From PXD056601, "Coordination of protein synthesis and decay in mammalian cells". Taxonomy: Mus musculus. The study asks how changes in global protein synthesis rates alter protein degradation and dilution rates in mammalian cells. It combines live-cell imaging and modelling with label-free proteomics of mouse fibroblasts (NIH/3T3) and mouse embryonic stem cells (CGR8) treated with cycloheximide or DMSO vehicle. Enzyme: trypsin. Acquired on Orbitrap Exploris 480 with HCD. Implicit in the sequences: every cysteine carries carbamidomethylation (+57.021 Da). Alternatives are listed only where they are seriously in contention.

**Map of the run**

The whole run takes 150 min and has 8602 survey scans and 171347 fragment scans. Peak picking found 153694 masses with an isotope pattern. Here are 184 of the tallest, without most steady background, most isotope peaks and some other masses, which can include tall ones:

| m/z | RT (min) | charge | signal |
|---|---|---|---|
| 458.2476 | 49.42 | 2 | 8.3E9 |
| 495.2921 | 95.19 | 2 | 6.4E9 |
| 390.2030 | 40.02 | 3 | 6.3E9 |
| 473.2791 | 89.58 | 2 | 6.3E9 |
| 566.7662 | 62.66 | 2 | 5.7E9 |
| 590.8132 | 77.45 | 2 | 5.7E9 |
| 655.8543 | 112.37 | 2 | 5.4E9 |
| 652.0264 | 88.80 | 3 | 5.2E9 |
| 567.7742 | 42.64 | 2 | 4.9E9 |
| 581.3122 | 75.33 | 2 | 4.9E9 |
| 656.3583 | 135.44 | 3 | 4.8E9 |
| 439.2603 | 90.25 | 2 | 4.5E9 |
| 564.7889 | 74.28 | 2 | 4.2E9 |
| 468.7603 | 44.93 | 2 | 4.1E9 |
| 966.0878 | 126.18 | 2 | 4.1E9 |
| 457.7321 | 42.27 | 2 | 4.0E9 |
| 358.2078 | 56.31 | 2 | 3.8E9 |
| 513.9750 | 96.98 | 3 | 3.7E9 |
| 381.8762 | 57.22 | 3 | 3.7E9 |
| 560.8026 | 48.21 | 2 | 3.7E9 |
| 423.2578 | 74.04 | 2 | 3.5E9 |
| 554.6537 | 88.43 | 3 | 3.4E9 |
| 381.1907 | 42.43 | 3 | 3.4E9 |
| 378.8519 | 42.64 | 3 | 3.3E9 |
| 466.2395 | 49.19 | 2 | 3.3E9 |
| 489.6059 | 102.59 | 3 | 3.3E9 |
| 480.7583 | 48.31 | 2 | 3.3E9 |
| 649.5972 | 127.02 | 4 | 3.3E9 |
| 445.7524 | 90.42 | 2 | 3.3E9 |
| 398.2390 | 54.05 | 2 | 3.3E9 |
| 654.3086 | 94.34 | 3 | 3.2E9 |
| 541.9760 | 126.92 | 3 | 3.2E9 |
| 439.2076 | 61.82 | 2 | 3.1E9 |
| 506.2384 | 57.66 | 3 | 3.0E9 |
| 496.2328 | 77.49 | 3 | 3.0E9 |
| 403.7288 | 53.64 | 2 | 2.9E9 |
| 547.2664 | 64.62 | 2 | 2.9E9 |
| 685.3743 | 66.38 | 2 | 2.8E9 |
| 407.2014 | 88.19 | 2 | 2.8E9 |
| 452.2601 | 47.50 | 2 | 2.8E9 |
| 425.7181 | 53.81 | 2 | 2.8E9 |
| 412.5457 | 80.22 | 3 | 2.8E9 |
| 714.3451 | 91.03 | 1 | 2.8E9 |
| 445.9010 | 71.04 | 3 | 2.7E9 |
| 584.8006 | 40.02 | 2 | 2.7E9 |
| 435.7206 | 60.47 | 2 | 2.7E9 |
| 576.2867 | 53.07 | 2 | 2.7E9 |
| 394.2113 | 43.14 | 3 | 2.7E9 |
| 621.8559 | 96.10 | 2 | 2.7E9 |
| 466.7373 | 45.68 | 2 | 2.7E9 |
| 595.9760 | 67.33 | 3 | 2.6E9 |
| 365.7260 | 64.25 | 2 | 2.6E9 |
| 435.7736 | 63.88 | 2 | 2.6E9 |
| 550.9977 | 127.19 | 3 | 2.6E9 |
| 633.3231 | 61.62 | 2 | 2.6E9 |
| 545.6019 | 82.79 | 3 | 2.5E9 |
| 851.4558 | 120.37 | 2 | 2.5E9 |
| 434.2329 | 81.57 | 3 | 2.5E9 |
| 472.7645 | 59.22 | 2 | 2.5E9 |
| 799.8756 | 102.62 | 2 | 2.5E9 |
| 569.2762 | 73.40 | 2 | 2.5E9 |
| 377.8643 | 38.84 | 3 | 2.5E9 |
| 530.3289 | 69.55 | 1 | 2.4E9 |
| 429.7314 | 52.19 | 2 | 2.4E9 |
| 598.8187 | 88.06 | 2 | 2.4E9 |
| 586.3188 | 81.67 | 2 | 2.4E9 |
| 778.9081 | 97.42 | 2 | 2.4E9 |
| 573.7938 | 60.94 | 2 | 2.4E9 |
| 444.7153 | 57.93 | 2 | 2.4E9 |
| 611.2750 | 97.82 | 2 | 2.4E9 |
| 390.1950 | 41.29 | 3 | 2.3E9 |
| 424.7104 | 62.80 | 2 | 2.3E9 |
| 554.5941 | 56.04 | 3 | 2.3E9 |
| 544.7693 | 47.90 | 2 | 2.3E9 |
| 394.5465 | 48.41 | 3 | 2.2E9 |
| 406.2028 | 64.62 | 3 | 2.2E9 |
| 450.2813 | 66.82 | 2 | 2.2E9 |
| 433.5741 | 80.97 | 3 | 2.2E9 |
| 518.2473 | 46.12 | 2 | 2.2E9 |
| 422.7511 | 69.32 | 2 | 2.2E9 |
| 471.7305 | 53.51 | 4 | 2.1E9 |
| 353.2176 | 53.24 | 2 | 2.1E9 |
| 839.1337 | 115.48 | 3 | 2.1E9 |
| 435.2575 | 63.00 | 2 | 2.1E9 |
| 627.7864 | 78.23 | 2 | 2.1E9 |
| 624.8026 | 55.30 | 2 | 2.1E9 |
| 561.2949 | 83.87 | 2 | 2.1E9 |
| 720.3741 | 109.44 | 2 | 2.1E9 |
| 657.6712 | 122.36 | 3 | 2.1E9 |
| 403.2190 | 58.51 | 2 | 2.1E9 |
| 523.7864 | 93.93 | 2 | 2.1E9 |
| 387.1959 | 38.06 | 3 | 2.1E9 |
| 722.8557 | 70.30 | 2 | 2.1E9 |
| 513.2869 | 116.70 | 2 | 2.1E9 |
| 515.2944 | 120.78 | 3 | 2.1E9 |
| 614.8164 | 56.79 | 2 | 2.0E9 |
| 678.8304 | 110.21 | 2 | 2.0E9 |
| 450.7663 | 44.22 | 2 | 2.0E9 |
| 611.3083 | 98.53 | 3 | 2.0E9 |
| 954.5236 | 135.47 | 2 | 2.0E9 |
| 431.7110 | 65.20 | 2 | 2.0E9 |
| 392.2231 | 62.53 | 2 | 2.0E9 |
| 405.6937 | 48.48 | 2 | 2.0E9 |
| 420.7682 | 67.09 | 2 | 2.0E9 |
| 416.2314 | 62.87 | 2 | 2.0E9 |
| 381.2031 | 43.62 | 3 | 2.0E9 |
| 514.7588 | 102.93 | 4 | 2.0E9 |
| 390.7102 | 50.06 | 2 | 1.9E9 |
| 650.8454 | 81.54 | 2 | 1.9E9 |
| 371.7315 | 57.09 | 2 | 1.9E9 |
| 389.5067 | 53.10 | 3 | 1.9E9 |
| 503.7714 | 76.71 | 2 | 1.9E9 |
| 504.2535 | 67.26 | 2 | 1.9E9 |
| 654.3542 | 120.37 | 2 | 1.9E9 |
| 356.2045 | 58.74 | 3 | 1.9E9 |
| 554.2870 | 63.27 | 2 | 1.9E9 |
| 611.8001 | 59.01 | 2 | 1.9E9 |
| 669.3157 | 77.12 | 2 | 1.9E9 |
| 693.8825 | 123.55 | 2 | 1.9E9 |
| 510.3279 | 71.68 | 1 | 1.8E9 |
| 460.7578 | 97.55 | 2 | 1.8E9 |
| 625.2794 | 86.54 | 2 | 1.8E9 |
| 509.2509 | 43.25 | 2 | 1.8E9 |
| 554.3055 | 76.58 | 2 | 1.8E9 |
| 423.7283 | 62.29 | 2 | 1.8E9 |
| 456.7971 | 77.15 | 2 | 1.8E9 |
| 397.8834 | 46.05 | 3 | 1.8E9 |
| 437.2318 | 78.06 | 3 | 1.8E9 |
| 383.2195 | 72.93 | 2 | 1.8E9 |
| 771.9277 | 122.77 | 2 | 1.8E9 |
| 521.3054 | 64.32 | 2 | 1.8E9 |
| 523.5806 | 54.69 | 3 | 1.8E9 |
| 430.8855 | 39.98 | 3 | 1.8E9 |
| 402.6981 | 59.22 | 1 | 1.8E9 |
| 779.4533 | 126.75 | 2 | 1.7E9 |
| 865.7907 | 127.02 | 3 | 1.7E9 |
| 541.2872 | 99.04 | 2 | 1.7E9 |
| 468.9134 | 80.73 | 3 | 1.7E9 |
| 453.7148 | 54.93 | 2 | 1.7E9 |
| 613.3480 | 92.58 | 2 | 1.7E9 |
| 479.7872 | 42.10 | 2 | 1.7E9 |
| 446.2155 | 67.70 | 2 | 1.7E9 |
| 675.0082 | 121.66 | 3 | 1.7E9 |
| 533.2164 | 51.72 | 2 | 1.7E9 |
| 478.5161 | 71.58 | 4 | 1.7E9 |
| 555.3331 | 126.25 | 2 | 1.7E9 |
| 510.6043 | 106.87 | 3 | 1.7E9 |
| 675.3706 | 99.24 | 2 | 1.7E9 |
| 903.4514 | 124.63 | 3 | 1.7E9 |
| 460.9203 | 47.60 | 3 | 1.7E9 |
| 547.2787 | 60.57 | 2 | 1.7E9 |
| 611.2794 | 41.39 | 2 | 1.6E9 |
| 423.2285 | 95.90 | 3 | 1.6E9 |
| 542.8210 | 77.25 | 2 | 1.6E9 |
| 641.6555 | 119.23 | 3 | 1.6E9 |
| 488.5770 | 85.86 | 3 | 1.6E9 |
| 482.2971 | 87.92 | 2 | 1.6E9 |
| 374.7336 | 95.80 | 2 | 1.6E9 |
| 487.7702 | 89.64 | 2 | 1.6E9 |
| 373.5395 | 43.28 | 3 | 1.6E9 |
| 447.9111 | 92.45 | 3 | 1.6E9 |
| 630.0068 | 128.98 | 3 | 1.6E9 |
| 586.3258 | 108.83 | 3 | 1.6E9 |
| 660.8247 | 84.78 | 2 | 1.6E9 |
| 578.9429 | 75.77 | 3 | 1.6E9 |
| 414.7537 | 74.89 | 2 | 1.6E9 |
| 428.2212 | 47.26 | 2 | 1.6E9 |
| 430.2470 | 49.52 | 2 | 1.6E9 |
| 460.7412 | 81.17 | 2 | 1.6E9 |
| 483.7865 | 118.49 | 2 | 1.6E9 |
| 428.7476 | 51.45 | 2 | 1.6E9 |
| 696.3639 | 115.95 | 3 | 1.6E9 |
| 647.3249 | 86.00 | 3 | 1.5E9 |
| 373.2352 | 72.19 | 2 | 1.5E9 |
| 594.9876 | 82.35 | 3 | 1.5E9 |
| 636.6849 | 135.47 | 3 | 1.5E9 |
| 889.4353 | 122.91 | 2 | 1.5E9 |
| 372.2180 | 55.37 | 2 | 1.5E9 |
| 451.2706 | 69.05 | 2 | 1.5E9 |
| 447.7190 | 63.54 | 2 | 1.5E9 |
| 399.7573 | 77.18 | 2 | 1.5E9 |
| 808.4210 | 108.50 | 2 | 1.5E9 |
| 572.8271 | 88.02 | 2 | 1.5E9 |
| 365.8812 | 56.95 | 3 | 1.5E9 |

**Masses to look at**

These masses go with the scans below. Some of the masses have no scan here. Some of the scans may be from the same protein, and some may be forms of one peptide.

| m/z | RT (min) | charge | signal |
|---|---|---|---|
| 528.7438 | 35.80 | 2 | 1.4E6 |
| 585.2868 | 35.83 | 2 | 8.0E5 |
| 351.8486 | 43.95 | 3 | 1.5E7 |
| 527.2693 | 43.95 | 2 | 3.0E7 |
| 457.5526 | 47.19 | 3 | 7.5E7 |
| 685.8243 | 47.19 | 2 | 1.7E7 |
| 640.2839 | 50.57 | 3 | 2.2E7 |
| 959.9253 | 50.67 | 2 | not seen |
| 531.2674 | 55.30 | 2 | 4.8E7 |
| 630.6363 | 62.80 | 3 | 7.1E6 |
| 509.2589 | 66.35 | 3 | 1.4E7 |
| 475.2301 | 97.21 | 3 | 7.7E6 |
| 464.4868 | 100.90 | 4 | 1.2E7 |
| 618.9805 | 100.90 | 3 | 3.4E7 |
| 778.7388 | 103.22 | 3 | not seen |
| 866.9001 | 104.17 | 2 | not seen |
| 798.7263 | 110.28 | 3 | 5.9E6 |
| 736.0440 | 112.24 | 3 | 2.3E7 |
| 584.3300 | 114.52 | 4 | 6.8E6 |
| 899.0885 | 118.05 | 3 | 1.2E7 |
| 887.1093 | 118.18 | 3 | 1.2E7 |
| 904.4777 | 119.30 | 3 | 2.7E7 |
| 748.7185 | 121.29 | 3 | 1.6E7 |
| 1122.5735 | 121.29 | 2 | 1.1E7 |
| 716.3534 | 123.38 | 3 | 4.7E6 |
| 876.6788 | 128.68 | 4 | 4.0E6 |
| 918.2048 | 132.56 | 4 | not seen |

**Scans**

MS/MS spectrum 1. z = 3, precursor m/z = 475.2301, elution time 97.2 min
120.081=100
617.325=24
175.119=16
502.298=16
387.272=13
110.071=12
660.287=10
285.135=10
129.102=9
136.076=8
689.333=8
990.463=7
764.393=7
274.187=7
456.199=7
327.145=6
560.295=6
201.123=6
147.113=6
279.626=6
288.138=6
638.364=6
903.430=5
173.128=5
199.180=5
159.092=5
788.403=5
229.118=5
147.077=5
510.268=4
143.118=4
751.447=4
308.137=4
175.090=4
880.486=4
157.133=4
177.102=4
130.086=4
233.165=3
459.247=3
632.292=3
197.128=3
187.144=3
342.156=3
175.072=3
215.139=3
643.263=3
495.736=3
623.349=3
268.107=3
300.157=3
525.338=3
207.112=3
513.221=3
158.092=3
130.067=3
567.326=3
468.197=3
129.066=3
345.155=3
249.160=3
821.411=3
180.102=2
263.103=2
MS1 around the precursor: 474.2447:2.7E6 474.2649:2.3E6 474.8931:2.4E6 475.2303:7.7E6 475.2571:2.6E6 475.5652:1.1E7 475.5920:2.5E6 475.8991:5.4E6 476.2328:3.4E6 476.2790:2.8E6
Fragment annotation: 110.071 immonium H, 120.081 immonium F, 158.092 y1-NH3, 175.119 y1, 201.123 int(DL-CO), 229.118 int(DL), 263.103 int(FD), 274.187 y2, 285.135 b2, 300.157 y5-H2O^2+, 342.156 b3, 387.272 y3, 456.199 b4, 502.298 y4, 617.325 y5, 632.292 a6, 643.263 b6-NH3, 660.287 b6, 764.393 y6, 821.411 y7
Proposed sequence: FHGNFGFDDLVR
Assignment confidence: 99%
Source protein: HCLS1-associated protein X-1 (Hax1, O35387)
Probable second peptide in the scan: MALDIEIATYRK (3+, m/z 475.26): 147.113 y1, 567.326 y4, 638.364 y5, 751.447 y6, 880.486 y7

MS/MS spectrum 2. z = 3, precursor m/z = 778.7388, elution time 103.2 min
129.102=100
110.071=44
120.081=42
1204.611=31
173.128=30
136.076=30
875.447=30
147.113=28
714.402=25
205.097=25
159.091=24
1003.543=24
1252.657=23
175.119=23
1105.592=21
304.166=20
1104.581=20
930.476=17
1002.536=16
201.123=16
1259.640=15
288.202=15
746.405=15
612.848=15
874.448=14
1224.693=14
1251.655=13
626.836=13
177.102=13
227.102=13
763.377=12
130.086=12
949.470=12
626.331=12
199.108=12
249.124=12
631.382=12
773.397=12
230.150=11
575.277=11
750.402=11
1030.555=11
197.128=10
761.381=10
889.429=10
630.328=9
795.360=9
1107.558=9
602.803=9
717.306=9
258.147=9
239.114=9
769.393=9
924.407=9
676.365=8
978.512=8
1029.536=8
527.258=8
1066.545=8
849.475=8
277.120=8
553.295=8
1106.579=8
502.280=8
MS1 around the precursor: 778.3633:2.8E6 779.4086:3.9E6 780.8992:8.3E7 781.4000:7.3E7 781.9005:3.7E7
Fragment annotation: 120.081 immonium F, 129.102 y1-H2O, 130.086 y1-NH3, 147.113 y1, 258.147 y2-H2O, 602.803 y10^2+, 717.306 int(PEEVFD), 750.402 y6, 773.397 b7, 849.475 y7, 874.448 b8, 930.476 y16-NH3^2+, 978.512 y8, 1002.536 b9, 1107.558 y9, 1204.611 y10
Proposed sequence: KLSEDSLTKQPEEVFDVLEK
Assignment confidence: 90%
Source protein: Serine/threonine-protein kinase 3 (Stk3, Q9JI10)

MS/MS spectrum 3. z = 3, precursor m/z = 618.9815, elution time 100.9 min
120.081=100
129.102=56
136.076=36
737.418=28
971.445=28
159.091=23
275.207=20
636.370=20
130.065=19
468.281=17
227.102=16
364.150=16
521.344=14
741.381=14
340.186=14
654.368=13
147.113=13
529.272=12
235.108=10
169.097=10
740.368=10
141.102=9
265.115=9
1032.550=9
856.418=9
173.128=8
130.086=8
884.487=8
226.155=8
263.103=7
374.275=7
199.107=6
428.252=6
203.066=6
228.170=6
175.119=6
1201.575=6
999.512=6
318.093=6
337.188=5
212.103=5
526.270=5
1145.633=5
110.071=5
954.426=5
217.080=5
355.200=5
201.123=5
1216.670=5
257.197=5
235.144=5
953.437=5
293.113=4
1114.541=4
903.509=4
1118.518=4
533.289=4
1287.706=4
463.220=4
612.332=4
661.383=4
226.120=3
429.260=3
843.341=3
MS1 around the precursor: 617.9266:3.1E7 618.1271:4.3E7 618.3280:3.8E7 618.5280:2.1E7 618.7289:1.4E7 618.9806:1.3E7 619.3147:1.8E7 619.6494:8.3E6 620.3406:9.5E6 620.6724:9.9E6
Fragment annotation: 120.081 immonium F, 129.102 y1-H2O, 130.086 y1-NH3, 147.113 y1, 159.091 immonium W, 169.097 b3-H2O^2+, 199.107 int(PE-CO), 203.066 int(SD), 217.080 int(TD), 226.155 b2, 227.102 int(PE), 228.170 int(VK), 235.108 int(DF-CO), 257.197 y2-H2O, 263.103 int(DF), 275.207 y2, 318.093 int(SDD), 337.188 b3-H2O, 340.186 int(PEL), 355.200 b3, 364.150 int(DFT), 374.275 y3, 463.220 int(TDFV), 468.281 b4, 521.344 y4, 636.370 y5, 737.418 y6, 856.418 b7, 884.487 y7, 953.437 b8-H2O, 954.426 b8-NH3, 971.445 b8, 999.512 y8, 1114.541 y9, 1118.518 b9, 1201.575 y10
Proposed sequence: KPELWSDDFTDFVKK
Assignment confidence: 99%
Source protein: Serine/threonine-protein kinase 3 (Stk3, Q9JI10)

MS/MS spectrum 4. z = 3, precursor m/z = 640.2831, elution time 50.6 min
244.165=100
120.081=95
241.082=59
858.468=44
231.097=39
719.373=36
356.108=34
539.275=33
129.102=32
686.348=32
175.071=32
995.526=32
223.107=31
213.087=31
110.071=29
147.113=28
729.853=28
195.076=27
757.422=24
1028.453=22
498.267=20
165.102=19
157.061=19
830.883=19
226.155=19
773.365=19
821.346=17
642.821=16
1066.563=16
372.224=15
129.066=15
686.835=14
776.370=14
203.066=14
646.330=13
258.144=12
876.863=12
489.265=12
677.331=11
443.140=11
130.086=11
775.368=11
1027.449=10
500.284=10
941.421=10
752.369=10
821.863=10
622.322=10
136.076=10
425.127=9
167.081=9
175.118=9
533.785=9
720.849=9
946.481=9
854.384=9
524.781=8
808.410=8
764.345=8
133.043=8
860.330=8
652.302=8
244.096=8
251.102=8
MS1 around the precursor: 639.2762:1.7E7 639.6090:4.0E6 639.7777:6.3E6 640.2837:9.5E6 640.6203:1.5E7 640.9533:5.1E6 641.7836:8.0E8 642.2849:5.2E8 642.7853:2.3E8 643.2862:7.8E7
Fragment annotation: 110.071 immonium H, 129.066 int(GA), 129.102 y1-H2O, 130.086 y1-NH3, 147.113 y1, 157.061 int(SS-H2O), 175.071 int(SS), 203.066 int(DS), 226.155 y2-H2O, 231.097 a2, 241.082 b2-H2O, 244.165 y2, 258.144 int(ASV), 356.108 b3-H2O, 372.224 y4, 443.140 b4-H2O, 489.265 y10-H2O^2+, 498.267 y10^2+, 500.284 y5, 524.781 y11-H2O^2+, 533.785 y11^2+, 642.821 y13^2+, 677.331 y14-H2O^2+, 720.849 y15-H2O^2+, 729.853 y15^2+, 757.422 y8, 773.365 y16^2+, 830.883 y17^2+, 858.468 y9, 995.526 y10, 1066.563 y11
Proposed sequence: EEDSSSSMAHTASVQGAPK
Assignment confidence: 99%
Source protein: WASH complex subunit 1 (Washc1, Q8VDD8)

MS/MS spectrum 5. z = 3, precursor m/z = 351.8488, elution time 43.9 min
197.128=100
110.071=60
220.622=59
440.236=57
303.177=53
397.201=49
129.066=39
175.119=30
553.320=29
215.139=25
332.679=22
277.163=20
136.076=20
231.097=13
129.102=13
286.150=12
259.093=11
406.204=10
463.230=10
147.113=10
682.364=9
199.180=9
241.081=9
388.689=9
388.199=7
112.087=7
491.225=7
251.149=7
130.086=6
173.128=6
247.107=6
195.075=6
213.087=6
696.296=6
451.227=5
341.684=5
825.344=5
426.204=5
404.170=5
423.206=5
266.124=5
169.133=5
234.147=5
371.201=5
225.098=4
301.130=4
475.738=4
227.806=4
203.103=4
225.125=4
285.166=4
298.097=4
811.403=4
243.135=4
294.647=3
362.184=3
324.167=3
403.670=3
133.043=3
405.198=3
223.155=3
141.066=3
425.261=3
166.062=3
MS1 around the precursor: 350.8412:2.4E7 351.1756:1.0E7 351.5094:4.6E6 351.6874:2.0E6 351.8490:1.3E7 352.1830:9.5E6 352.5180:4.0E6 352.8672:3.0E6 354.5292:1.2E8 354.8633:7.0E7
Fragment annotation: 110.071 immonium H, 112.087 immonium R-NH3, 175.119 y1, 215.139 a2, 220.622 y3^2+, 223.155 int(LH-CO), 225.125 b2-H2O, 231.097 int(EE-CO), 241.081 int(EE-H2O), 243.135 b2, 251.149 int(LH), 259.093 int(EE), 266.124 int(HQ), 277.163 y4^2+, 285.166 y2-H2O, 286.150 y2-NH3, 303.177 y2, 332.679 y5-H2O^2+, 341.684 y5^2+, 397.201 y6-H2O^2+, 406.204 y6^2+, 423.206 y3-NH3, 440.236 y3, 553.320 y4, 682.364 y5, 811.403 y6
Proposed sequence: EIEELHQR
Assignment confidence: 99%
Source protein: Serine/threonine-protein kinase 3 (Stk3, Q9JI10)

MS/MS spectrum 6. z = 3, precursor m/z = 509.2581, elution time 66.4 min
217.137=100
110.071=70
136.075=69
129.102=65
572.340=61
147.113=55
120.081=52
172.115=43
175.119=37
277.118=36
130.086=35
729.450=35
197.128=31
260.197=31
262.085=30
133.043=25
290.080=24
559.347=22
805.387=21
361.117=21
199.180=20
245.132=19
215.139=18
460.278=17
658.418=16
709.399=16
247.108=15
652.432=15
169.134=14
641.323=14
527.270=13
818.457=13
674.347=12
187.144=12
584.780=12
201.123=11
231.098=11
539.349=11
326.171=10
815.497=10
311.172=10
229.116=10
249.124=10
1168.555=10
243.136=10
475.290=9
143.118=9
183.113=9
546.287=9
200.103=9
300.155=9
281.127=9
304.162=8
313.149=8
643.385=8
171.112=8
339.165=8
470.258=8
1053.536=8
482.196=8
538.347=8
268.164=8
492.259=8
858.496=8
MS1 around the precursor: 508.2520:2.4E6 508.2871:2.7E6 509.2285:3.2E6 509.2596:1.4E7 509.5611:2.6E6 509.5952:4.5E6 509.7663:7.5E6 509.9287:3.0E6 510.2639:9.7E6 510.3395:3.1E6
Fragment annotation: 110.071 immonium H, 129.102 y1-H2O, 130.086 y1-NH3, 147.113 y1, 217.137 a2, 245.132 b2, 260.197 y2, 313.149 int(PSQ), 475.290 y4, 482.196 int(SEQH), 527.270 y9^2+, 572.340 y5, 584.780 y10^2+, 641.323 y11^2+, 709.399 y6, 1053.536 y9, 1168.555 y10
Proposed sequence: MLLDSEQHPSQLK
Assignment confidence: 99%
Source protein: Pyrroline-5-carboxylate reductase 1, mitochondrial (Pycr1, Q922W5)

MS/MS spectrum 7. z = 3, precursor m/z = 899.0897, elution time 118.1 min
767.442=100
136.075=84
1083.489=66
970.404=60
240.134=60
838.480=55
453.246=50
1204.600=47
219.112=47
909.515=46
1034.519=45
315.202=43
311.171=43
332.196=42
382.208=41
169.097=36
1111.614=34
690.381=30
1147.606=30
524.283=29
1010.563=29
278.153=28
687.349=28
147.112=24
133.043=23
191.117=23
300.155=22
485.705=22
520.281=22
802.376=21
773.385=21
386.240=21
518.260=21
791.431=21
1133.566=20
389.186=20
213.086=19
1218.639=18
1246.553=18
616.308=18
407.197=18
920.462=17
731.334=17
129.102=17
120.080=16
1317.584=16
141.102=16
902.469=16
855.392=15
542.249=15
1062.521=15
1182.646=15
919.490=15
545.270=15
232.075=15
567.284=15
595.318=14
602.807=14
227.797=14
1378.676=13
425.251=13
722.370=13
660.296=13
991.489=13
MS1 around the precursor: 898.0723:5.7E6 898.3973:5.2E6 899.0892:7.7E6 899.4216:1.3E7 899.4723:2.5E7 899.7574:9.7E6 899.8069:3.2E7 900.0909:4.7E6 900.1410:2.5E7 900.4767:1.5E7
Fragment annotation: 129.102 y1-H2O, 133.043 immonium C(cam), 136.075 immonium Y, 147.112 y1, 278.153 y2, 300.155 int(ALD), 389.186 y3-H2O, 407.197 y3, 485.705 b9^2+, 520.281 y4, 542.249 b10^2+, 690.381 y6, 791.431 y7, 902.469 y8-NH3, 919.490 y8, 970.404 b9, 1034.519 y9, 1083.489 b10, 1147.606 y10, 1218.639 y11, 1246.553 b11, 1317.584 b12, 1378.676 y12
Proposed sequence: TATNGHCIDIYACALDQTGLLEMK
Assignment confidence: 99%
Source protein: Protein transport protein Sec23B (Sec23b, Q9D662)
Probable second peptide in the scan: AFLADPSAFAAAAPAAAATTAAPAAAAAPAK (3+, m/z 899.47): 219.112 b2, 315.202 y3, 332.196 b3, 386.240 y4, 518.260 b5, 767.442 y9, 773.385 b8, 838.480 y10, 909.515 y11, 991.489 b10, 1010.563 y12, 1062.521 b11, 1111.614 y13, 1133.566 b12, 1182.646 y14, 1204.600 b13

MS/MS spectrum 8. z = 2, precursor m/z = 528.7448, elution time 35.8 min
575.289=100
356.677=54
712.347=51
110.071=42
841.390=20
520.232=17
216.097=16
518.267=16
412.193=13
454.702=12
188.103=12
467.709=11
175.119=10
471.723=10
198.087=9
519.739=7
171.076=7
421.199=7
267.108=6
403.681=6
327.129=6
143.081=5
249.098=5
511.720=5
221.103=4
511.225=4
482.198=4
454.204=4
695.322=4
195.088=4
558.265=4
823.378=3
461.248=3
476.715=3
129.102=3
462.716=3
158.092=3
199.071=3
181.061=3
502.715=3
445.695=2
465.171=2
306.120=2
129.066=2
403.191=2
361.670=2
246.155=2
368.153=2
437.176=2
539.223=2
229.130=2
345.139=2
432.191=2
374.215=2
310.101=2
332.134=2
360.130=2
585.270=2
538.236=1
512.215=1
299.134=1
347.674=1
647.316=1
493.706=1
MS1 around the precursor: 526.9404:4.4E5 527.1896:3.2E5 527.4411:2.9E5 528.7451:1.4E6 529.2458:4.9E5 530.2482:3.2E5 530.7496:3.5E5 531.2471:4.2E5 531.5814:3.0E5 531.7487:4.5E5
Fragment annotation: 110.071 immonium H, 158.092 y1-NH3, 175.119 y1, 188.103 a2, 195.088 int(HG), 198.087 b2-H2O, 199.071 b2-NH3, 216.097 b2, 229.130 y2-NH3, 246.155 y2, 249.098 int(EH-H2O), 267.108 int(EH), 327.129 b3-H2O, 345.139 b3, 347.674 y7-H2O^2+, 356.677 y7^2+, 368.153 int(TEH), 374.215 y3, 412.193 y8-H2O^2+, 421.199 y8^2+, 454.204 a4, 461.248 y4, 462.716 y9-H2O^2+, 465.171 b4-NH3, 471.723 y9^2+, 482.198 b4, 511.225 a5, 518.267 y5, 519.739 prec-H2O^2+, 520.232 prec-NH3^2+, 539.223 b5, 558.265 y6-NH3, 575.289 y6, 695.322 y7-NH3, 712.347 y7, 823.378 y8-H2O, 841.390 y8
Proposed sequence: NTEHGGSQAR
Assignment confidence: 99%
Source protein: Protein transport protein Sec23B (Sec23b, Q9D662)

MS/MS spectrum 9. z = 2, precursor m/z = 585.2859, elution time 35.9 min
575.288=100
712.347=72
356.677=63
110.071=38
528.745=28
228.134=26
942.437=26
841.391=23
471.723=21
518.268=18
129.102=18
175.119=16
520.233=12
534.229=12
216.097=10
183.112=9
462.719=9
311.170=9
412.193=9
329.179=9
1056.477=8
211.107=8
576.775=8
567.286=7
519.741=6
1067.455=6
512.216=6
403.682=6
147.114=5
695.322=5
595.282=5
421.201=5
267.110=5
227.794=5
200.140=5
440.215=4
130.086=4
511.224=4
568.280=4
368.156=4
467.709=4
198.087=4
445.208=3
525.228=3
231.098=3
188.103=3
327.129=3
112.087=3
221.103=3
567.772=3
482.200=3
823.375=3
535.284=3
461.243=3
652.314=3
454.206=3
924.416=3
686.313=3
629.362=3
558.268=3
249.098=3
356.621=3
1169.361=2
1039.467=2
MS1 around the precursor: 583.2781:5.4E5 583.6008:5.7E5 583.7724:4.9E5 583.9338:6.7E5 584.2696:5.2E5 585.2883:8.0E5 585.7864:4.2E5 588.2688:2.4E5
Relative to scan 8, the neutral mass is about 113.08 Da heavier. Shared peaks include scan 8's y4, y5, y6, y7, y7^2+, y8, y8^2+ and y9^2+. Moved by the same mass: scan 8's b2 to 329.179 (b3 here), b4 to 595.282 (b5 here).
Fragment annotation: 110.071 immonium H, 112.087 immonium R-NH3, 175.119 y1, 188.103 int(NT-CO), 198.087 int(NT-H2O), 200.140 a2, 211.107 b2-NH3, 216.097 int(NT), 228.134 b2, 231.098 int(TE), 249.098 int(EH-H2O), 267.110 int(EH), 311.170 b3-H2O, 329.179 b3, 356.677 y7^2+, 368.156 int(TEH), 412.193 y8-H2O^2+, 421.201 y8^2+, 440.215 b4-H2O, 461.243 y4, 471.723 y9^2+, 482.200 int(NTEH), 518.268 y5, 519.741 y10-H2O^2+, 520.233 y10-NH3^2+, 528.745 y10^2+, 558.268 y6-NH3, 567.286 a5, 575.288 y6, 576.775 prec-NH3^2+, 595.282 b5, 695.322 y7-NH3, 712.347 y7, 823.375 y8-H2O, 841.391 y8, 924.416 b9, 942.437 y9, 1056.477 y10
Proposed sequence: INTEHGGSQAR
Assignment confidence: 99%
Source protein: Protein transport protein Sec23B (Sec23b, Q9D662)

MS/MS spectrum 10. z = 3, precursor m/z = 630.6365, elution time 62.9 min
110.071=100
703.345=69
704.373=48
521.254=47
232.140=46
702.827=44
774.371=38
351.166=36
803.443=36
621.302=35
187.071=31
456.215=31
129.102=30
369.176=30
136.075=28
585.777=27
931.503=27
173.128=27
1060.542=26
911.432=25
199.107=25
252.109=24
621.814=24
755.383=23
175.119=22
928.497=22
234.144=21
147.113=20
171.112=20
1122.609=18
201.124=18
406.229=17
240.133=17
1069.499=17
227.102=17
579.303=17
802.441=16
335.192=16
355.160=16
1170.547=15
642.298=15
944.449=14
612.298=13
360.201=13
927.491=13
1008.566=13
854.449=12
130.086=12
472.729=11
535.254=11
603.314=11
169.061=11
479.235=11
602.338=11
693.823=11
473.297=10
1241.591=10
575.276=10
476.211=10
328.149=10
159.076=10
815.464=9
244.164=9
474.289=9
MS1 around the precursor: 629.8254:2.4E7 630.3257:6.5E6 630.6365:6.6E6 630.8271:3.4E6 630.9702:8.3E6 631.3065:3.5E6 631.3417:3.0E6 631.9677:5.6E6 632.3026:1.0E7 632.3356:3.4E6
Fragment annotation: 110.071 immonium H, 136.075 immonium Y, 159.076 a2, 169.061 b2-H2O, 173.128 int(VT-CO), 175.119 y1, 187.071 b2, 201.124 int(VT), 232.140 y2, 369.176 b4-H2O, 456.215 y8^2+, 476.211 y4, 535.254 y10^2+, 575.276 y5, 585.777 y11^2+, 621.302 y12^2+, 693.823 y13-H2O^2+, 702.827 y13^2+, 774.371 y7, 911.432 y8, 1069.499 y10, 1170.547 y11, 1241.591 y12
Proposed sequence: EGVTVYATGTHAQVEDGR
Assignment confidence: 99%
Source protein: Pyrroline-5-carboxylate reductase 1, mitochondrial (Pycr1, Q922W5)
Probable second peptide in the scan: HNNLYLVATSK (2+, m/z 630.34): 147.113 y1, 234.144 y2, 252.109 b2, 335.192 y3, 406.229 y4, 479.235 b4, 642.298 b5, 755.383 b6, 854.449 b7, 1008.566 y9, 1122.609 y10

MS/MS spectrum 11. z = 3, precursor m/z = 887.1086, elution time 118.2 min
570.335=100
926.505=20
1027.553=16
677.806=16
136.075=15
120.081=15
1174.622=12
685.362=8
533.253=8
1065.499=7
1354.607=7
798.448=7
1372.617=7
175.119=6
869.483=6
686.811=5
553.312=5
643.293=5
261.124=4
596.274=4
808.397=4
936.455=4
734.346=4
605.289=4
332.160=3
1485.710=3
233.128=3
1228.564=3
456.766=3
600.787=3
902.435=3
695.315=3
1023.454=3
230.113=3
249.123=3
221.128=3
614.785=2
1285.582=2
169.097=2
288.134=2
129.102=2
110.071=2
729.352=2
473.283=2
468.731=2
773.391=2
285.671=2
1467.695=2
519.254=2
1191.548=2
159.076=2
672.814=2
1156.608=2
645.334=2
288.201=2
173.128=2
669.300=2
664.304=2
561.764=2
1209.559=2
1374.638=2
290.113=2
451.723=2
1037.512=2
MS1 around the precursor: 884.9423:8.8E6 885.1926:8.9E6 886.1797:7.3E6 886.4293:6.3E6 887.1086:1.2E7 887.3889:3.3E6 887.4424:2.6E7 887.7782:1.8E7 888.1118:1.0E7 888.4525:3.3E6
Fragment annotation: 110.071 immonium H, 120.081 immonium F, 136.075 immonium Y, 159.076 int(TG), 169.097 int(PA), 175.119 y1, 221.128 int(FT-CO), 230.113 int(TGA), 233.128 a2, 249.123 int(FT), 261.124 b2, 285.671 y5^2+, 332.160 b3, 468.731 b8^2+, 473.283 y4, 533.253 b9^2+, 553.312 y5-NH3, 570.335 y5, 614.785 b10^2+, 643.293 b11^2+, 645.334 int(PAPEHL), 677.806 b12-H2O^2+, 685.362 y6, 686.811 b12^2+, 695.315 b6, 734.346 b13-H2O^2+, 798.448 y7, 808.397 b7, 869.483 y8, 926.505 y9, 936.455 b8, 1027.553 y10, 1065.499 b9, 1156.608 y11-H2O, 1174.622 y11, 1228.564 b10, 1285.582 b11, 1354.607 b12-H2O, 1372.617 b12, 1467.695 b13-H2O, 1485.710 b13
Proposed sequence: YPAPEHLQEYGSIFTGALDPGLQR
Assignment confidence: 99%
Source protein: WASH complex subunit 1 (Washc1, Q8VDD8)

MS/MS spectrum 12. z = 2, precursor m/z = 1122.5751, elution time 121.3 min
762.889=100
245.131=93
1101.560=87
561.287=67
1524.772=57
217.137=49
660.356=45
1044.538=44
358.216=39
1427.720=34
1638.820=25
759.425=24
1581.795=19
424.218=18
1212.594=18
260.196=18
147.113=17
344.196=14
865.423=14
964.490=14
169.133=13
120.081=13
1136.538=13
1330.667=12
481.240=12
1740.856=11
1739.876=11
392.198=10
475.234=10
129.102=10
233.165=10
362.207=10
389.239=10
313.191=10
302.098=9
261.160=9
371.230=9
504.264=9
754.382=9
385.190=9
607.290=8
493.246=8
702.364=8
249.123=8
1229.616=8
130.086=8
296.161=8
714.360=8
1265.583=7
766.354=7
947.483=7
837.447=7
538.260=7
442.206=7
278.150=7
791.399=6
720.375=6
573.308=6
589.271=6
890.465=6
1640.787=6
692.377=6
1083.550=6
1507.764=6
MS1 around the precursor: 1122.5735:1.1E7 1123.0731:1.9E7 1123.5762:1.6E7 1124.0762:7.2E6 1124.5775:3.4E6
Fragment annotation: 120.081 immonium F, 129.102 y1-H2O, 130.086 y1-NH3, 147.113 y1, 217.137 a2, 233.165 int(LF-CO), 245.131 b2, 249.123 int(FT), 260.196 y2, 261.160 int(LF), 278.150 int(PPT-H2O), 296.161 int(PPT), 302.098 int(GDE), 344.196 int(LFT-H2O), 358.216 b3, 362.207 int(LFT), 371.230 y3-H2O, 385.190 int(PGMV), 389.239 y3, 392.198 int(MLF), 424.218 int(PPTQ), 481.240 int(PPTQG), 493.246 int(MLFT), 504.264 y4, 538.260 int(PTQGPG), 561.287 y5, 660.356 y6, 692.377 a7, 702.364 b7-H2O, 714.360 y14^2+, 720.375 b7, 754.382 y15-NH3^2+, 759.425 y7, 762.889 y15^2+, 791.399 y16^2+, 890.465 y8, 947.483 y9, 1044.538 y10, 1083.550 y11-H2O, 1101.560 y11, 1212.594 y12-NH3, 1229.616 y12, 1330.667 y13, 1427.720 y14, 1524.772 y15, 1581.795 y16, 1638.820 y17, 1739.876 y18
Proposed sequence: IMLFTGGPPTQGPGMVVGDELK
Assignment confidence: 99%
Source protein: Protein transport protein Sec23B (Sec23b, Q9D662)

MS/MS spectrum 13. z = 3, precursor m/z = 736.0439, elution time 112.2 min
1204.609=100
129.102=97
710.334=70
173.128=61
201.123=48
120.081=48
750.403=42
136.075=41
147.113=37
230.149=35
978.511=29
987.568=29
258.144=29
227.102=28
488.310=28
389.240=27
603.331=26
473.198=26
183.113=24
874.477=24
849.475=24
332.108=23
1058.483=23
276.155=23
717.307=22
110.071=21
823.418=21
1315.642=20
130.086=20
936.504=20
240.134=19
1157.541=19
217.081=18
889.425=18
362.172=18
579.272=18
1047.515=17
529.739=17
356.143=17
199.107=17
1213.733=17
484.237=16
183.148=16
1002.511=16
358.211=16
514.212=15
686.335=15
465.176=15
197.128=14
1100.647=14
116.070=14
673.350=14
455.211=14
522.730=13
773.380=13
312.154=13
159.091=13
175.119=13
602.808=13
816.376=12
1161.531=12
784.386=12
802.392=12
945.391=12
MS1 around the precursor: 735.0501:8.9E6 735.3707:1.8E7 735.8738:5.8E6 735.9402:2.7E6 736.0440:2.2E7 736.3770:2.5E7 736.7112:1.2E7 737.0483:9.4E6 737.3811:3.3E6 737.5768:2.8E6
Compared with scan 2, this peptide measures about 128.08 Da lighter. Shared peaks include scan 2's y1, y6, y7, y8, y10 and y10^2+.
Fragment annotation: 120.081 immonium F, 129.102 y1-H2O, 130.086 y1-NH3, 147.113 y1, 173.128 a2, 183.113 b2-H2O, 199.107 int(PE-CO), 201.123 b2, 217.081 int(SE), 227.102 int(PE), 230.149 int(TK), 258.144 y2-H2O, 276.155 y2, 312.154 b3-H2O, 332.108 int(SED), 356.143 int(PEE), 358.211 int(TKQ), 362.172 int(VFD), 389.240 y3, 455.211 int(PEEV), 488.310 y4, 514.212 b5-H2O, 602.808 y10^2+, 603.331 y5, 717.307 int(PEEVFD), 750.403 y6, 802.392 b14^2+, 849.475 y7, 978.511 y8, 1002.511 b9, 1204.609 y10, 1315.642 y11-NH3
Proposed sequence: LSEDSLTKQPEEVFDVLEK
Assignment confidence: 99%
Source protein: Serine/threonine-protein kinase 3 (Stk3, Q9JI10)

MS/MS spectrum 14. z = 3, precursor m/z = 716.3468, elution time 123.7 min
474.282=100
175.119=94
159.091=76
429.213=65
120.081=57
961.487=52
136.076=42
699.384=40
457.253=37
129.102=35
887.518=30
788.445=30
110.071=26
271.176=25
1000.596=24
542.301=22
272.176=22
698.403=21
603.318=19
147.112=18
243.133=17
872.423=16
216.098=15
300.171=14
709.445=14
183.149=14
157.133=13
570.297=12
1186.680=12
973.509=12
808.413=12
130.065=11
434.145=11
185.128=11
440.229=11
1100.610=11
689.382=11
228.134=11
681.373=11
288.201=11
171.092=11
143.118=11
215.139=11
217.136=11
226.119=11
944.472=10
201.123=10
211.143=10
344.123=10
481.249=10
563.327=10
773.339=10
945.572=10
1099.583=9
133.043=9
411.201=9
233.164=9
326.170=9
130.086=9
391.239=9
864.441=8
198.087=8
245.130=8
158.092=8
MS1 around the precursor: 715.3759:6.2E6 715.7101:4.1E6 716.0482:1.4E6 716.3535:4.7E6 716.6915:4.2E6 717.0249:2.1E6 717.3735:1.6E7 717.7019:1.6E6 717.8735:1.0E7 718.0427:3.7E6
Fragment annotation: 110.071 immonium H, 120.081 immonium F, 133.043 immonium C(cam), 158.092 y1-NH3, 159.091 immonium W, 175.119 y1, 198.087 b2-H2O, 216.098 b2, 481.249 y7^2+, 563.327 y4, 773.339 b6, 864.441 y6, 944.472 y7-NH3, 961.487 y7
Proposed sequence: NTHLCFVNTVPWDQLFR
Assignment confidence: 90%
Source protein: Receptor tyrosine-protein kinase erbB-2 (Erbb2, P70424)

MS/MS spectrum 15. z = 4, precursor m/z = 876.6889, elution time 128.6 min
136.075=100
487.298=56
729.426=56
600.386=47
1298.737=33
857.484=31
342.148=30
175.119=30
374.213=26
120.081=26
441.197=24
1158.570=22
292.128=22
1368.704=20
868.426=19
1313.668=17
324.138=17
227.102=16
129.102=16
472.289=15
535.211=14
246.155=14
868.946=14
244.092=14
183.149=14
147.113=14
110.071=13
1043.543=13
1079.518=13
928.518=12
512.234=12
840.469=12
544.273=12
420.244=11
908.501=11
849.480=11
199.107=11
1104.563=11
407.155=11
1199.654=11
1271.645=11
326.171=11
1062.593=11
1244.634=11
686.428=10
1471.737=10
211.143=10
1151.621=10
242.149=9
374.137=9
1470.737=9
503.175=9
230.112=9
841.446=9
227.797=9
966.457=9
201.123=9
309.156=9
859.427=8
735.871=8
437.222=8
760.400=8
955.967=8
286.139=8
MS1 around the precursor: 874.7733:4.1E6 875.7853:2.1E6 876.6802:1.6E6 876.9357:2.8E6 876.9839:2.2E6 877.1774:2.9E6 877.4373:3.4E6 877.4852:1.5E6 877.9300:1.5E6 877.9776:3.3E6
Fragment annotation: 110.071 immonium H, 120.081 immonium F, 136.075 immonium Y, 175.119 y1, 183.149 int(PL-CO), 199.107 int(PE-CO), 211.143 int(PL), 227.102 int(PE), 242.149 int(LQ), 244.092 int(QD), 246.155 y2, 292.128 b3, 326.171 int(PLD), 374.213 y3, 407.155 int(YQD), 420.244 y7-H2O^2+, 441.197 int(PLDD), 487.298 y4, 512.234 int(PLDDA), 535.211 b5, 600.386 y5, 729.426 y6, 857.484 y7, 928.518 y8, 1043.543 y9, 1151.621 y20-H2O^2+, 1158.570 y10, 1271.645 y11, 1368.704 y12
Proposed sequence: AGYQDMPEYENFKHLLQAPLDDAQEILQAR
Assignment confidence: 90%
Source protein: Protein transport protein Sec23B (Sec23b, Q9D662)

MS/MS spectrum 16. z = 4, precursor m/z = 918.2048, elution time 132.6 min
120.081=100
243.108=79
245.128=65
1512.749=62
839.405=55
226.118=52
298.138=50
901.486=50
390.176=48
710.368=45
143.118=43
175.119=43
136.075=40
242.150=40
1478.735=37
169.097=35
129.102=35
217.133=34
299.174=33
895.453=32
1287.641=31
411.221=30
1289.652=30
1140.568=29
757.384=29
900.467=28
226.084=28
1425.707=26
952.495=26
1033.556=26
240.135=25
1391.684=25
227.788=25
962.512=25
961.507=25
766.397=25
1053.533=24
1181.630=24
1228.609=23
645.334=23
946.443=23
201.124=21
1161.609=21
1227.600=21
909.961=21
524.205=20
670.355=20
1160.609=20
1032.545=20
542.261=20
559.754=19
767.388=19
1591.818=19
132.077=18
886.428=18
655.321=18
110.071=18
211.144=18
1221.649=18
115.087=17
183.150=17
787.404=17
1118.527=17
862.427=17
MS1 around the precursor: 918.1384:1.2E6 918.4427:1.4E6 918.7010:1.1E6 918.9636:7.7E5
Fragment annotation: 120.081 immonium F, 136.075 immonium Y, 175.119 y1, 226.084 b2-NH3, 242.150 int(AGI), 243.108 b2, 298.138 int(PAE), 390.176 b3, 411.221 int(PAEL), 542.261 int(PAELM), 655.321 b6, 710.368 y5, 839.405 y6, 946.443 b9, 952.495 y7, 1053.533 y8, 1140.568 y9, 1287.641 y10, 1512.749 y12
Proposed sequence: NQFPPAYAGISEVNQPAELMPQFSTIEYMIQR
Assignment confidence: 90%
Source protein: Protein transport protein Sec23B (Sec23b, Q9D662)

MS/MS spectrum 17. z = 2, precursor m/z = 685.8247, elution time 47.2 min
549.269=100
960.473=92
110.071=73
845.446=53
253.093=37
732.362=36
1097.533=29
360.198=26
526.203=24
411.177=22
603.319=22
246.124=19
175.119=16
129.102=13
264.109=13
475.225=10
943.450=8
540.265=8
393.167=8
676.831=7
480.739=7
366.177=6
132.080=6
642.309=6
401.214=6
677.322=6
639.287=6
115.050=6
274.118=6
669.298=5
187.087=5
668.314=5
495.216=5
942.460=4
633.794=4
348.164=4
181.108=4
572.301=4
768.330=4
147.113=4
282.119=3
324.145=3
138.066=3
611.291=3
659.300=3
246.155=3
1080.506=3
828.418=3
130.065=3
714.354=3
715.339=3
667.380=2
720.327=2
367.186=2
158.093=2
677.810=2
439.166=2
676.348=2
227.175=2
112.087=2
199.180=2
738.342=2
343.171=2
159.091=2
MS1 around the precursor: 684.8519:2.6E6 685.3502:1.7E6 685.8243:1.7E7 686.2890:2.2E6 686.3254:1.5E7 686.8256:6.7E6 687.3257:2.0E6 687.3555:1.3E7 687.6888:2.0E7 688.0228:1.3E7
Fragment annotation: 110.071 immonium H, 112.087 immonium R-NH3, 158.093 y1-NH3, 159.091 immonium W, 175.119 y1, 246.124 a2, 246.155 y2, 253.093 int(HD), 274.118 b2, 324.145 int(WH), 343.171 y3-NH3, 360.198 y3, 366.177 int(HDI), 393.167 b3-H2O, 411.177 b3, 475.225 y4, 480.739 y8^2+, 495.216 int(HDIE), 526.203 b4, 540.265 y9-H2O^2+, 549.269 y9^2+, 603.319 y5, 611.291 a5, 633.794 y10-NH3^2+, 639.287 b5, 642.309 y10^2+, 714.354 y6-H2O, 715.339 y6-NH3, 732.362 y6, 768.330 b6, 828.418 y7-NH3, 845.446 y7, 942.460 y8-H2O, 943.450 y8-NH3, 960.473 y8, 1080.506 y9-NH3, 1097.533 y9
Proposed sequence: SWHDIEKDNAR
Assignment confidence: 99%
Source protein: Protein transport protein Sec23B (Sec23b, Q9D662)

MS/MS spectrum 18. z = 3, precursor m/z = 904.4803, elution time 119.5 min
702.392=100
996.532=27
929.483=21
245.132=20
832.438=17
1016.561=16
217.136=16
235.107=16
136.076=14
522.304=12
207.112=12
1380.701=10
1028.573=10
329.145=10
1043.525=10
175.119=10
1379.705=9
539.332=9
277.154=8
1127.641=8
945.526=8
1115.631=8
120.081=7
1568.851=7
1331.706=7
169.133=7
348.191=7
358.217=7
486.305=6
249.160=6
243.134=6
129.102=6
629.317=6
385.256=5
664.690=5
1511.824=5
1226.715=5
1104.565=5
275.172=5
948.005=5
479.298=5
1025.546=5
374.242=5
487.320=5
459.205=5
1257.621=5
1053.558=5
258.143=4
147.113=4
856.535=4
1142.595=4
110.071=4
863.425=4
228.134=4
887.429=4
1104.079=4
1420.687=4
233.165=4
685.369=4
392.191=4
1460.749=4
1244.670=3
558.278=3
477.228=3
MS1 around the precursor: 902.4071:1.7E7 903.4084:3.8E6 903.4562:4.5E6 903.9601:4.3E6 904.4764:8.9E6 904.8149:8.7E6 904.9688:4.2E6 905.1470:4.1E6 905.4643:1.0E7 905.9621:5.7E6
Compared with scan 12, the neutral mass is about 467.28 Da heavier. Shared peaks include that scan's b2 and b3. Shifted by that mass: scan 12's y3 to 856.535 (y7 here), y5 to 1028.573 (y9 here), y6 to 1127.641 (y10 here), y7 to 1226.715 (y11 here), y10 to 1511.824 (y14 here).
Fragment annotation: 120.081 immonium F, 175.119 y1, 217.136 a2, 245.132 b2, 358.217 b3, 385.256 y3, 486.305 y4, 856.535 y7, 948.005 y18^2+, 996.532 y19^2+, 1028.573 y9, 1053.558 y21^2+, 1104.079 y22^2+, 1104.565 b22-H2O^2+, 1127.641 y10, 1226.715 y11, 1511.824 y14, 1568.851 y15
Proposed sequence: IMLFTGGPPTQGPGMVVGDELKTPIR
Assignment confidence: 99%
Source protein: Protein transport protein Sec23B (Sec23b, Q9D662)
Probable second peptide in the scan: AYLESEVAISEELVQK (2+, m/z 904.47): 147.113 y1, 235.107 b2, 275.172 y2, 348.191 b3, 374.242 y3, 832.438 y7, 945.526 y8, 1016.561 y9, 1115.631 y10, 1244.670 y11, 1331.706 y12, 1460.749 y13

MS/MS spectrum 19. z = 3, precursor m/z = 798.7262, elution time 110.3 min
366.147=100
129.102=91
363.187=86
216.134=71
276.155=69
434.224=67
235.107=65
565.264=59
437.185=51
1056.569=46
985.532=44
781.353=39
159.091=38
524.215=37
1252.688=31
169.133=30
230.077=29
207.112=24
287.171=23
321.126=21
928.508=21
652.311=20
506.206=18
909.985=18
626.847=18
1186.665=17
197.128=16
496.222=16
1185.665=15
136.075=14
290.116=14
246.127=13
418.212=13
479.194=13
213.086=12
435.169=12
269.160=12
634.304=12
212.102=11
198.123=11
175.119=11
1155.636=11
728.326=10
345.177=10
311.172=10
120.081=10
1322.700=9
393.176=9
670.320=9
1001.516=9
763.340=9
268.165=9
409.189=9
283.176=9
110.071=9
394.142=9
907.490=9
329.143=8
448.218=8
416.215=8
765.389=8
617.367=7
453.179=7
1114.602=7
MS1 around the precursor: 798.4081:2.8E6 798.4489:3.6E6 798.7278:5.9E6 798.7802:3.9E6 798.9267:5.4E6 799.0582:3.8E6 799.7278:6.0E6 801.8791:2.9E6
Fragment annotation: 110.071 immonium H, 120.081 immonium F, 175.119 y1, 230.077 b2, 329.143 b3, 652.311 y6, 765.389 y7, 909.985 y18^2+, 1001.516 y9, 1114.602 y10, 1322.700 y12
Proposed sequence: DNVCSPGGATIHALHVLESGGFR
Assignment confidence: 90%
Source protein: Pyrroline-5-carboxylate reductase 1, mitochondrial (Pycr1, Q922W5)

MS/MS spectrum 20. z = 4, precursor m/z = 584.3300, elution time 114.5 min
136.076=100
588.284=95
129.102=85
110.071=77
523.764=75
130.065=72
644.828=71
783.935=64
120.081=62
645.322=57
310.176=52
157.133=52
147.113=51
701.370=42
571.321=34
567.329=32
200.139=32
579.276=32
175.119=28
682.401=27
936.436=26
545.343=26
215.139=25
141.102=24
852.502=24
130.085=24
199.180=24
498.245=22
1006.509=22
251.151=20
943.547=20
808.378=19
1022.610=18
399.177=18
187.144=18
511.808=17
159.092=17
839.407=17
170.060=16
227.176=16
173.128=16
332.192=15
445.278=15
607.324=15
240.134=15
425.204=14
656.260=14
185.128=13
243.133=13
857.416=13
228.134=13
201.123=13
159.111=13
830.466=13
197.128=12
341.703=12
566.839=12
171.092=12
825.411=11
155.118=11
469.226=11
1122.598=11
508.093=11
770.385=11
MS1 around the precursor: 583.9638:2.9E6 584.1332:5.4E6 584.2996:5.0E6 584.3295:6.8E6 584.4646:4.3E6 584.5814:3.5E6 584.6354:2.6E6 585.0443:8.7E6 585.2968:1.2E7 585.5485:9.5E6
Fragment annotation: 110.071 immonium H, 136.076 immonium Y, 175.119 y1, 199.180 a2, 227.176 b2, 228.134 y6^3+, 240.134 b4^2+, 341.703 y6^2+, 511.808 y10^2+, 545.343 y5, 566.839 y11-H2O^2+, 567.329 y11-NH3^2+, 607.324 b6, 682.401 y6, 770.385 b7, 839.407 b8-H2O, 852.502 y8, 857.416 b8, 1022.610 y10
Proposed sequence: ILHDGAYSLTLQGLGIHSLGLR
Assignment confidence: 90%
Source protein: Receptor tyrosine-protein kinase erbB-2 (Erbb2, P70424)

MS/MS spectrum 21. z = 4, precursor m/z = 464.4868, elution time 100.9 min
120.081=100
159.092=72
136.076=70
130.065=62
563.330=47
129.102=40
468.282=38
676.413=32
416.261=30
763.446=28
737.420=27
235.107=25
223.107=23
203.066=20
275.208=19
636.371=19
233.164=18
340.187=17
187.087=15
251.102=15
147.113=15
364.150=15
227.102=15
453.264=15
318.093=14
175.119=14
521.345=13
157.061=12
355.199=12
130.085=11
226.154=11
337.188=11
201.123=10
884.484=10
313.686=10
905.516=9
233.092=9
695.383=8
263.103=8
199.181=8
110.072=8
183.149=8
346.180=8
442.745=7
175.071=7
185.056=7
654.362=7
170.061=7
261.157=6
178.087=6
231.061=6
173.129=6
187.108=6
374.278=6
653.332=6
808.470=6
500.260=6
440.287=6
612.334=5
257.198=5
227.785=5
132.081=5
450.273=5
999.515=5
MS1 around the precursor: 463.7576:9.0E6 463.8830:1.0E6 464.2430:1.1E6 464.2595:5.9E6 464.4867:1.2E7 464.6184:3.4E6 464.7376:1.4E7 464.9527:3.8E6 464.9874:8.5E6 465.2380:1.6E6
Same neutral mass as scan 3, in a different charge state and at about the same time. Recurring here: that scan's y1, y2, y3, y4, y5, y6, y7 and y8.
Fragment annotation: 120.081 immonium F, 129.102 y1-H2O, 130.085 y1-NH3, 147.113 y1, 159.092 immonium W, 226.154 b2, 257.198 y2-H2O, 275.208 y2, 318.093 int(SDD), 337.188 b3-H2O, 340.187 int(PEL), 355.199 b3, 364.150 int(DFT), 374.278 y3, 440.287 a4, 442.745 y7^2+, 450.273 b4-H2O, 468.282 b4, 500.260 y8^2+, 521.345 y4, 636.371 y5, 654.362 b5, 737.420 y6, 884.484 y7, 999.515 y8
Proposed sequence: KPELWSDDFTDFVKK
Assignment confidence: 99%
Source protein: Serine/threonine-protein kinase 3 (Stk3, Q9JI10)
Probable second peptide in the scan: YSLFGALR (2+, m/z 463.76): 175.119 y1, 251.102 b2, 416.261 y4, 563.330 y5, 676.413 y6, 763.446 y7

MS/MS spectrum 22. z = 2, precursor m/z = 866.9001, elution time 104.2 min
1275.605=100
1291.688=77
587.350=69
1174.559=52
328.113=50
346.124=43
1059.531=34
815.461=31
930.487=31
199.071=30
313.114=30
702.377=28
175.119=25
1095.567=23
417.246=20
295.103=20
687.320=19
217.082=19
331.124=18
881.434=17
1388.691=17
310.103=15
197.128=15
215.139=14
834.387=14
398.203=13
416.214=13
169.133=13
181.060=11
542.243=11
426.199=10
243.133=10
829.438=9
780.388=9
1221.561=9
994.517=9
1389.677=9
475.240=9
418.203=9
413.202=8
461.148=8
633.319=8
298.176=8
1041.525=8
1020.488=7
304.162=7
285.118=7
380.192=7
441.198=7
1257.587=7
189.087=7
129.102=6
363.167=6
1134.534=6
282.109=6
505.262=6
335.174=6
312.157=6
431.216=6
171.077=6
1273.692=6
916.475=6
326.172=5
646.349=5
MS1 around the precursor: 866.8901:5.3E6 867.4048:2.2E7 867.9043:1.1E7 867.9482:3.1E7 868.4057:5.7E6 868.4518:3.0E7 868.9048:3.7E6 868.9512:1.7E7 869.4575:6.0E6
Fragment annotation: 175.119 y1, 363.167 b4-H2O, 475.240 y3, 687.320 y5, 834.387 y6, 1020.488 y8, 1134.534 y9, 1221.561 y10
Proposed sequence: EPGPMSNSVFPDNWR
Assignment confidence: 85%
Competing matches: other [15%]
Source protein: Serine/threonine-protein kinase 3 (Stk3, Q9JI10)

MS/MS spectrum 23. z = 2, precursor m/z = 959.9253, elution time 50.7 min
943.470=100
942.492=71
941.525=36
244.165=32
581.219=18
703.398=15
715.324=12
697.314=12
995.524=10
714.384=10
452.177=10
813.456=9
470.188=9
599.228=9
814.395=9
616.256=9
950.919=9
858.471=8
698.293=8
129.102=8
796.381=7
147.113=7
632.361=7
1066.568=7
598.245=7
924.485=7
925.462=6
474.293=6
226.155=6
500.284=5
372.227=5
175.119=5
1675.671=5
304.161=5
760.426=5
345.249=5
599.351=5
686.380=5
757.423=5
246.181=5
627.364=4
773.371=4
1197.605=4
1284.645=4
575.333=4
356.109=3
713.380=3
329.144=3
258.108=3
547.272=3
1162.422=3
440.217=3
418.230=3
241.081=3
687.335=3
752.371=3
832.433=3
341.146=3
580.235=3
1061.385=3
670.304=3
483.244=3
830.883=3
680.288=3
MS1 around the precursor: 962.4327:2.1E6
The same neutral mass as scan 4, at another charge and at about the same time. Shared peaks include scan 4's y4, y5, y8, y9, y10, y11, y16^2+ and y17^2+.
Fragment annotation: 129.102 y1-H2O, 147.113 y1, 226.155 y2-H2O, 241.081 b2-H2O, 244.165 y2, 356.109 b3-H2O, 372.227 y4, 500.284 y5, 599.351 y6, 686.380 y7, 757.423 y8, 773.371 y16^2+, 830.883 y17^2+, 858.471 y9, 950.919 prec-H2O^2+, 995.524 y10, 1061.385 b10, 1066.568 y11, 1162.422 b11, 1197.605 y12, 1284.645 y13, 1675.671 b17
Proposed sequence: EEDSSSSMAHTASVQGAPK
Assignment confidence: 99%
Source protein: WASH complex subunit 1 (Washc1, Q8VDD8)

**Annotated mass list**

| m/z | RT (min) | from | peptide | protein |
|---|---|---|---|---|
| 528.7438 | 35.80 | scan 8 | NTEHGGSQAR | Sec23b |
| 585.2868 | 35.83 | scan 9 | INTEHGGSQAR | Sec23b |
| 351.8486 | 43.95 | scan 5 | EIEELHQR | Stk3 |
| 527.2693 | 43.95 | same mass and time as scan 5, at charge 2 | EIEELHQR | Stk3 |
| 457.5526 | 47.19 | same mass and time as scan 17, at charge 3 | SWHDIEKDNAR | Sec23b |
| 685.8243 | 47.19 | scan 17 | SWHDIEKDNAR | Sec23b |
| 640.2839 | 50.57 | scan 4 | EEDSSSSMAHTASVQGAPK | Washc1 |
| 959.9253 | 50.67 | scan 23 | EEDSSSSMAHTASVQGAPK | Washc1 |
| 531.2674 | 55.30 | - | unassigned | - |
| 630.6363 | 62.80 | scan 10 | EGVTVYATGTHAQVEDGR | Pycr1 |
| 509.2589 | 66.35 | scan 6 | MLLDSEQHPSQLK | Pycr1 |
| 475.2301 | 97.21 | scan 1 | FHGNFGFDDLVR | Hax1 |
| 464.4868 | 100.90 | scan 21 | KPELWSDDFTDFVKK | Stk3 |
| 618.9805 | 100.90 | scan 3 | KPELWSDDFTDFVKK | Stk3 |
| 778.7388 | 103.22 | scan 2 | KLSEDSLTKQPEEVFDVLEK | Stk3 |
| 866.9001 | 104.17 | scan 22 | EPGPMSNSVFPDNWR | Stk3 |
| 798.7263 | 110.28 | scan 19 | DNVCSPGGATIHALHVLESGGFR | Pycr1 |
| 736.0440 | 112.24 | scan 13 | LSEDSLTKQPEEVFDVLEK | Stk3 |
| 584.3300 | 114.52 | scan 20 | ILHDGAYSLTLQGLGIHSLGLR | Erbb2 |
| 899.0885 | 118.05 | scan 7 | TATNGHCIDIYACALDQTGLLEMK | Sec23b |
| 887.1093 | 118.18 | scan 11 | YPAPEHLQEYGSIFTGALDPGLQR | Washc1 |
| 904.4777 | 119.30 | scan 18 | IMLFTGGPPTQGPGMVVGDELKTPIR | Sec23b |
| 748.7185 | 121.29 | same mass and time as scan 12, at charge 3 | IMLFTGGPPTQGPGMVVGDELK | Sec23b |
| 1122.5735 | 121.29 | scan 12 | IMLFTGGPPTQGPGMVVGDELK | Sec23b |
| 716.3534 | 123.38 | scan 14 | NTHLCFVNTVPWDQLFR | Erbb2 |
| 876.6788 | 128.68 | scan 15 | AGYQDMPEYENFKHLLQAPLDDAQEILQAR | Sec23b |
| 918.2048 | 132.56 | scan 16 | NQFPPAYAGISEVNQPAELMPQFSTIEYMIQR | Sec23b |

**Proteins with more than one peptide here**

- Scans 2, 3, 5, 13, 21 and 22: 5 peptides of Serine/threonine-protein kinase 3 (Stk3, Q9JI10). These scans cover residues 13-32, 243-257, 422-436 and 468-475 of its 497 residues.
- Scans 4, 11 and 23: 2 peptides of WASH complex subunit 1 (Washc1, Q8VDD8). These scans cover residues 94-117 and 343-361 of its 475 residues.
- Scans 6, 10 and 19: 3 peptides of Pyrroline-5-carboxylate reductase 1, mitochondrial (Pycr1, Q922W5). These scans cover residues 130-147 and 216-251 of its 309 residues.
- Scans 7, 8, 9, 12, 15, 16, 17 and 18: 8 peptides of Protein transport protein Sec23B (Sec23b, Q9D662). These scans cover residues 92-123, 288-324, 340-363, 672-701 and 708-718 of its 767 residues.
- Scans 14 and 20: 2 peptides of Receptor tyrosine-protein kinase erbB-2 (Erbb2, P70424). These scans cover residues 436-457 and 472-488 of its 1256 residues.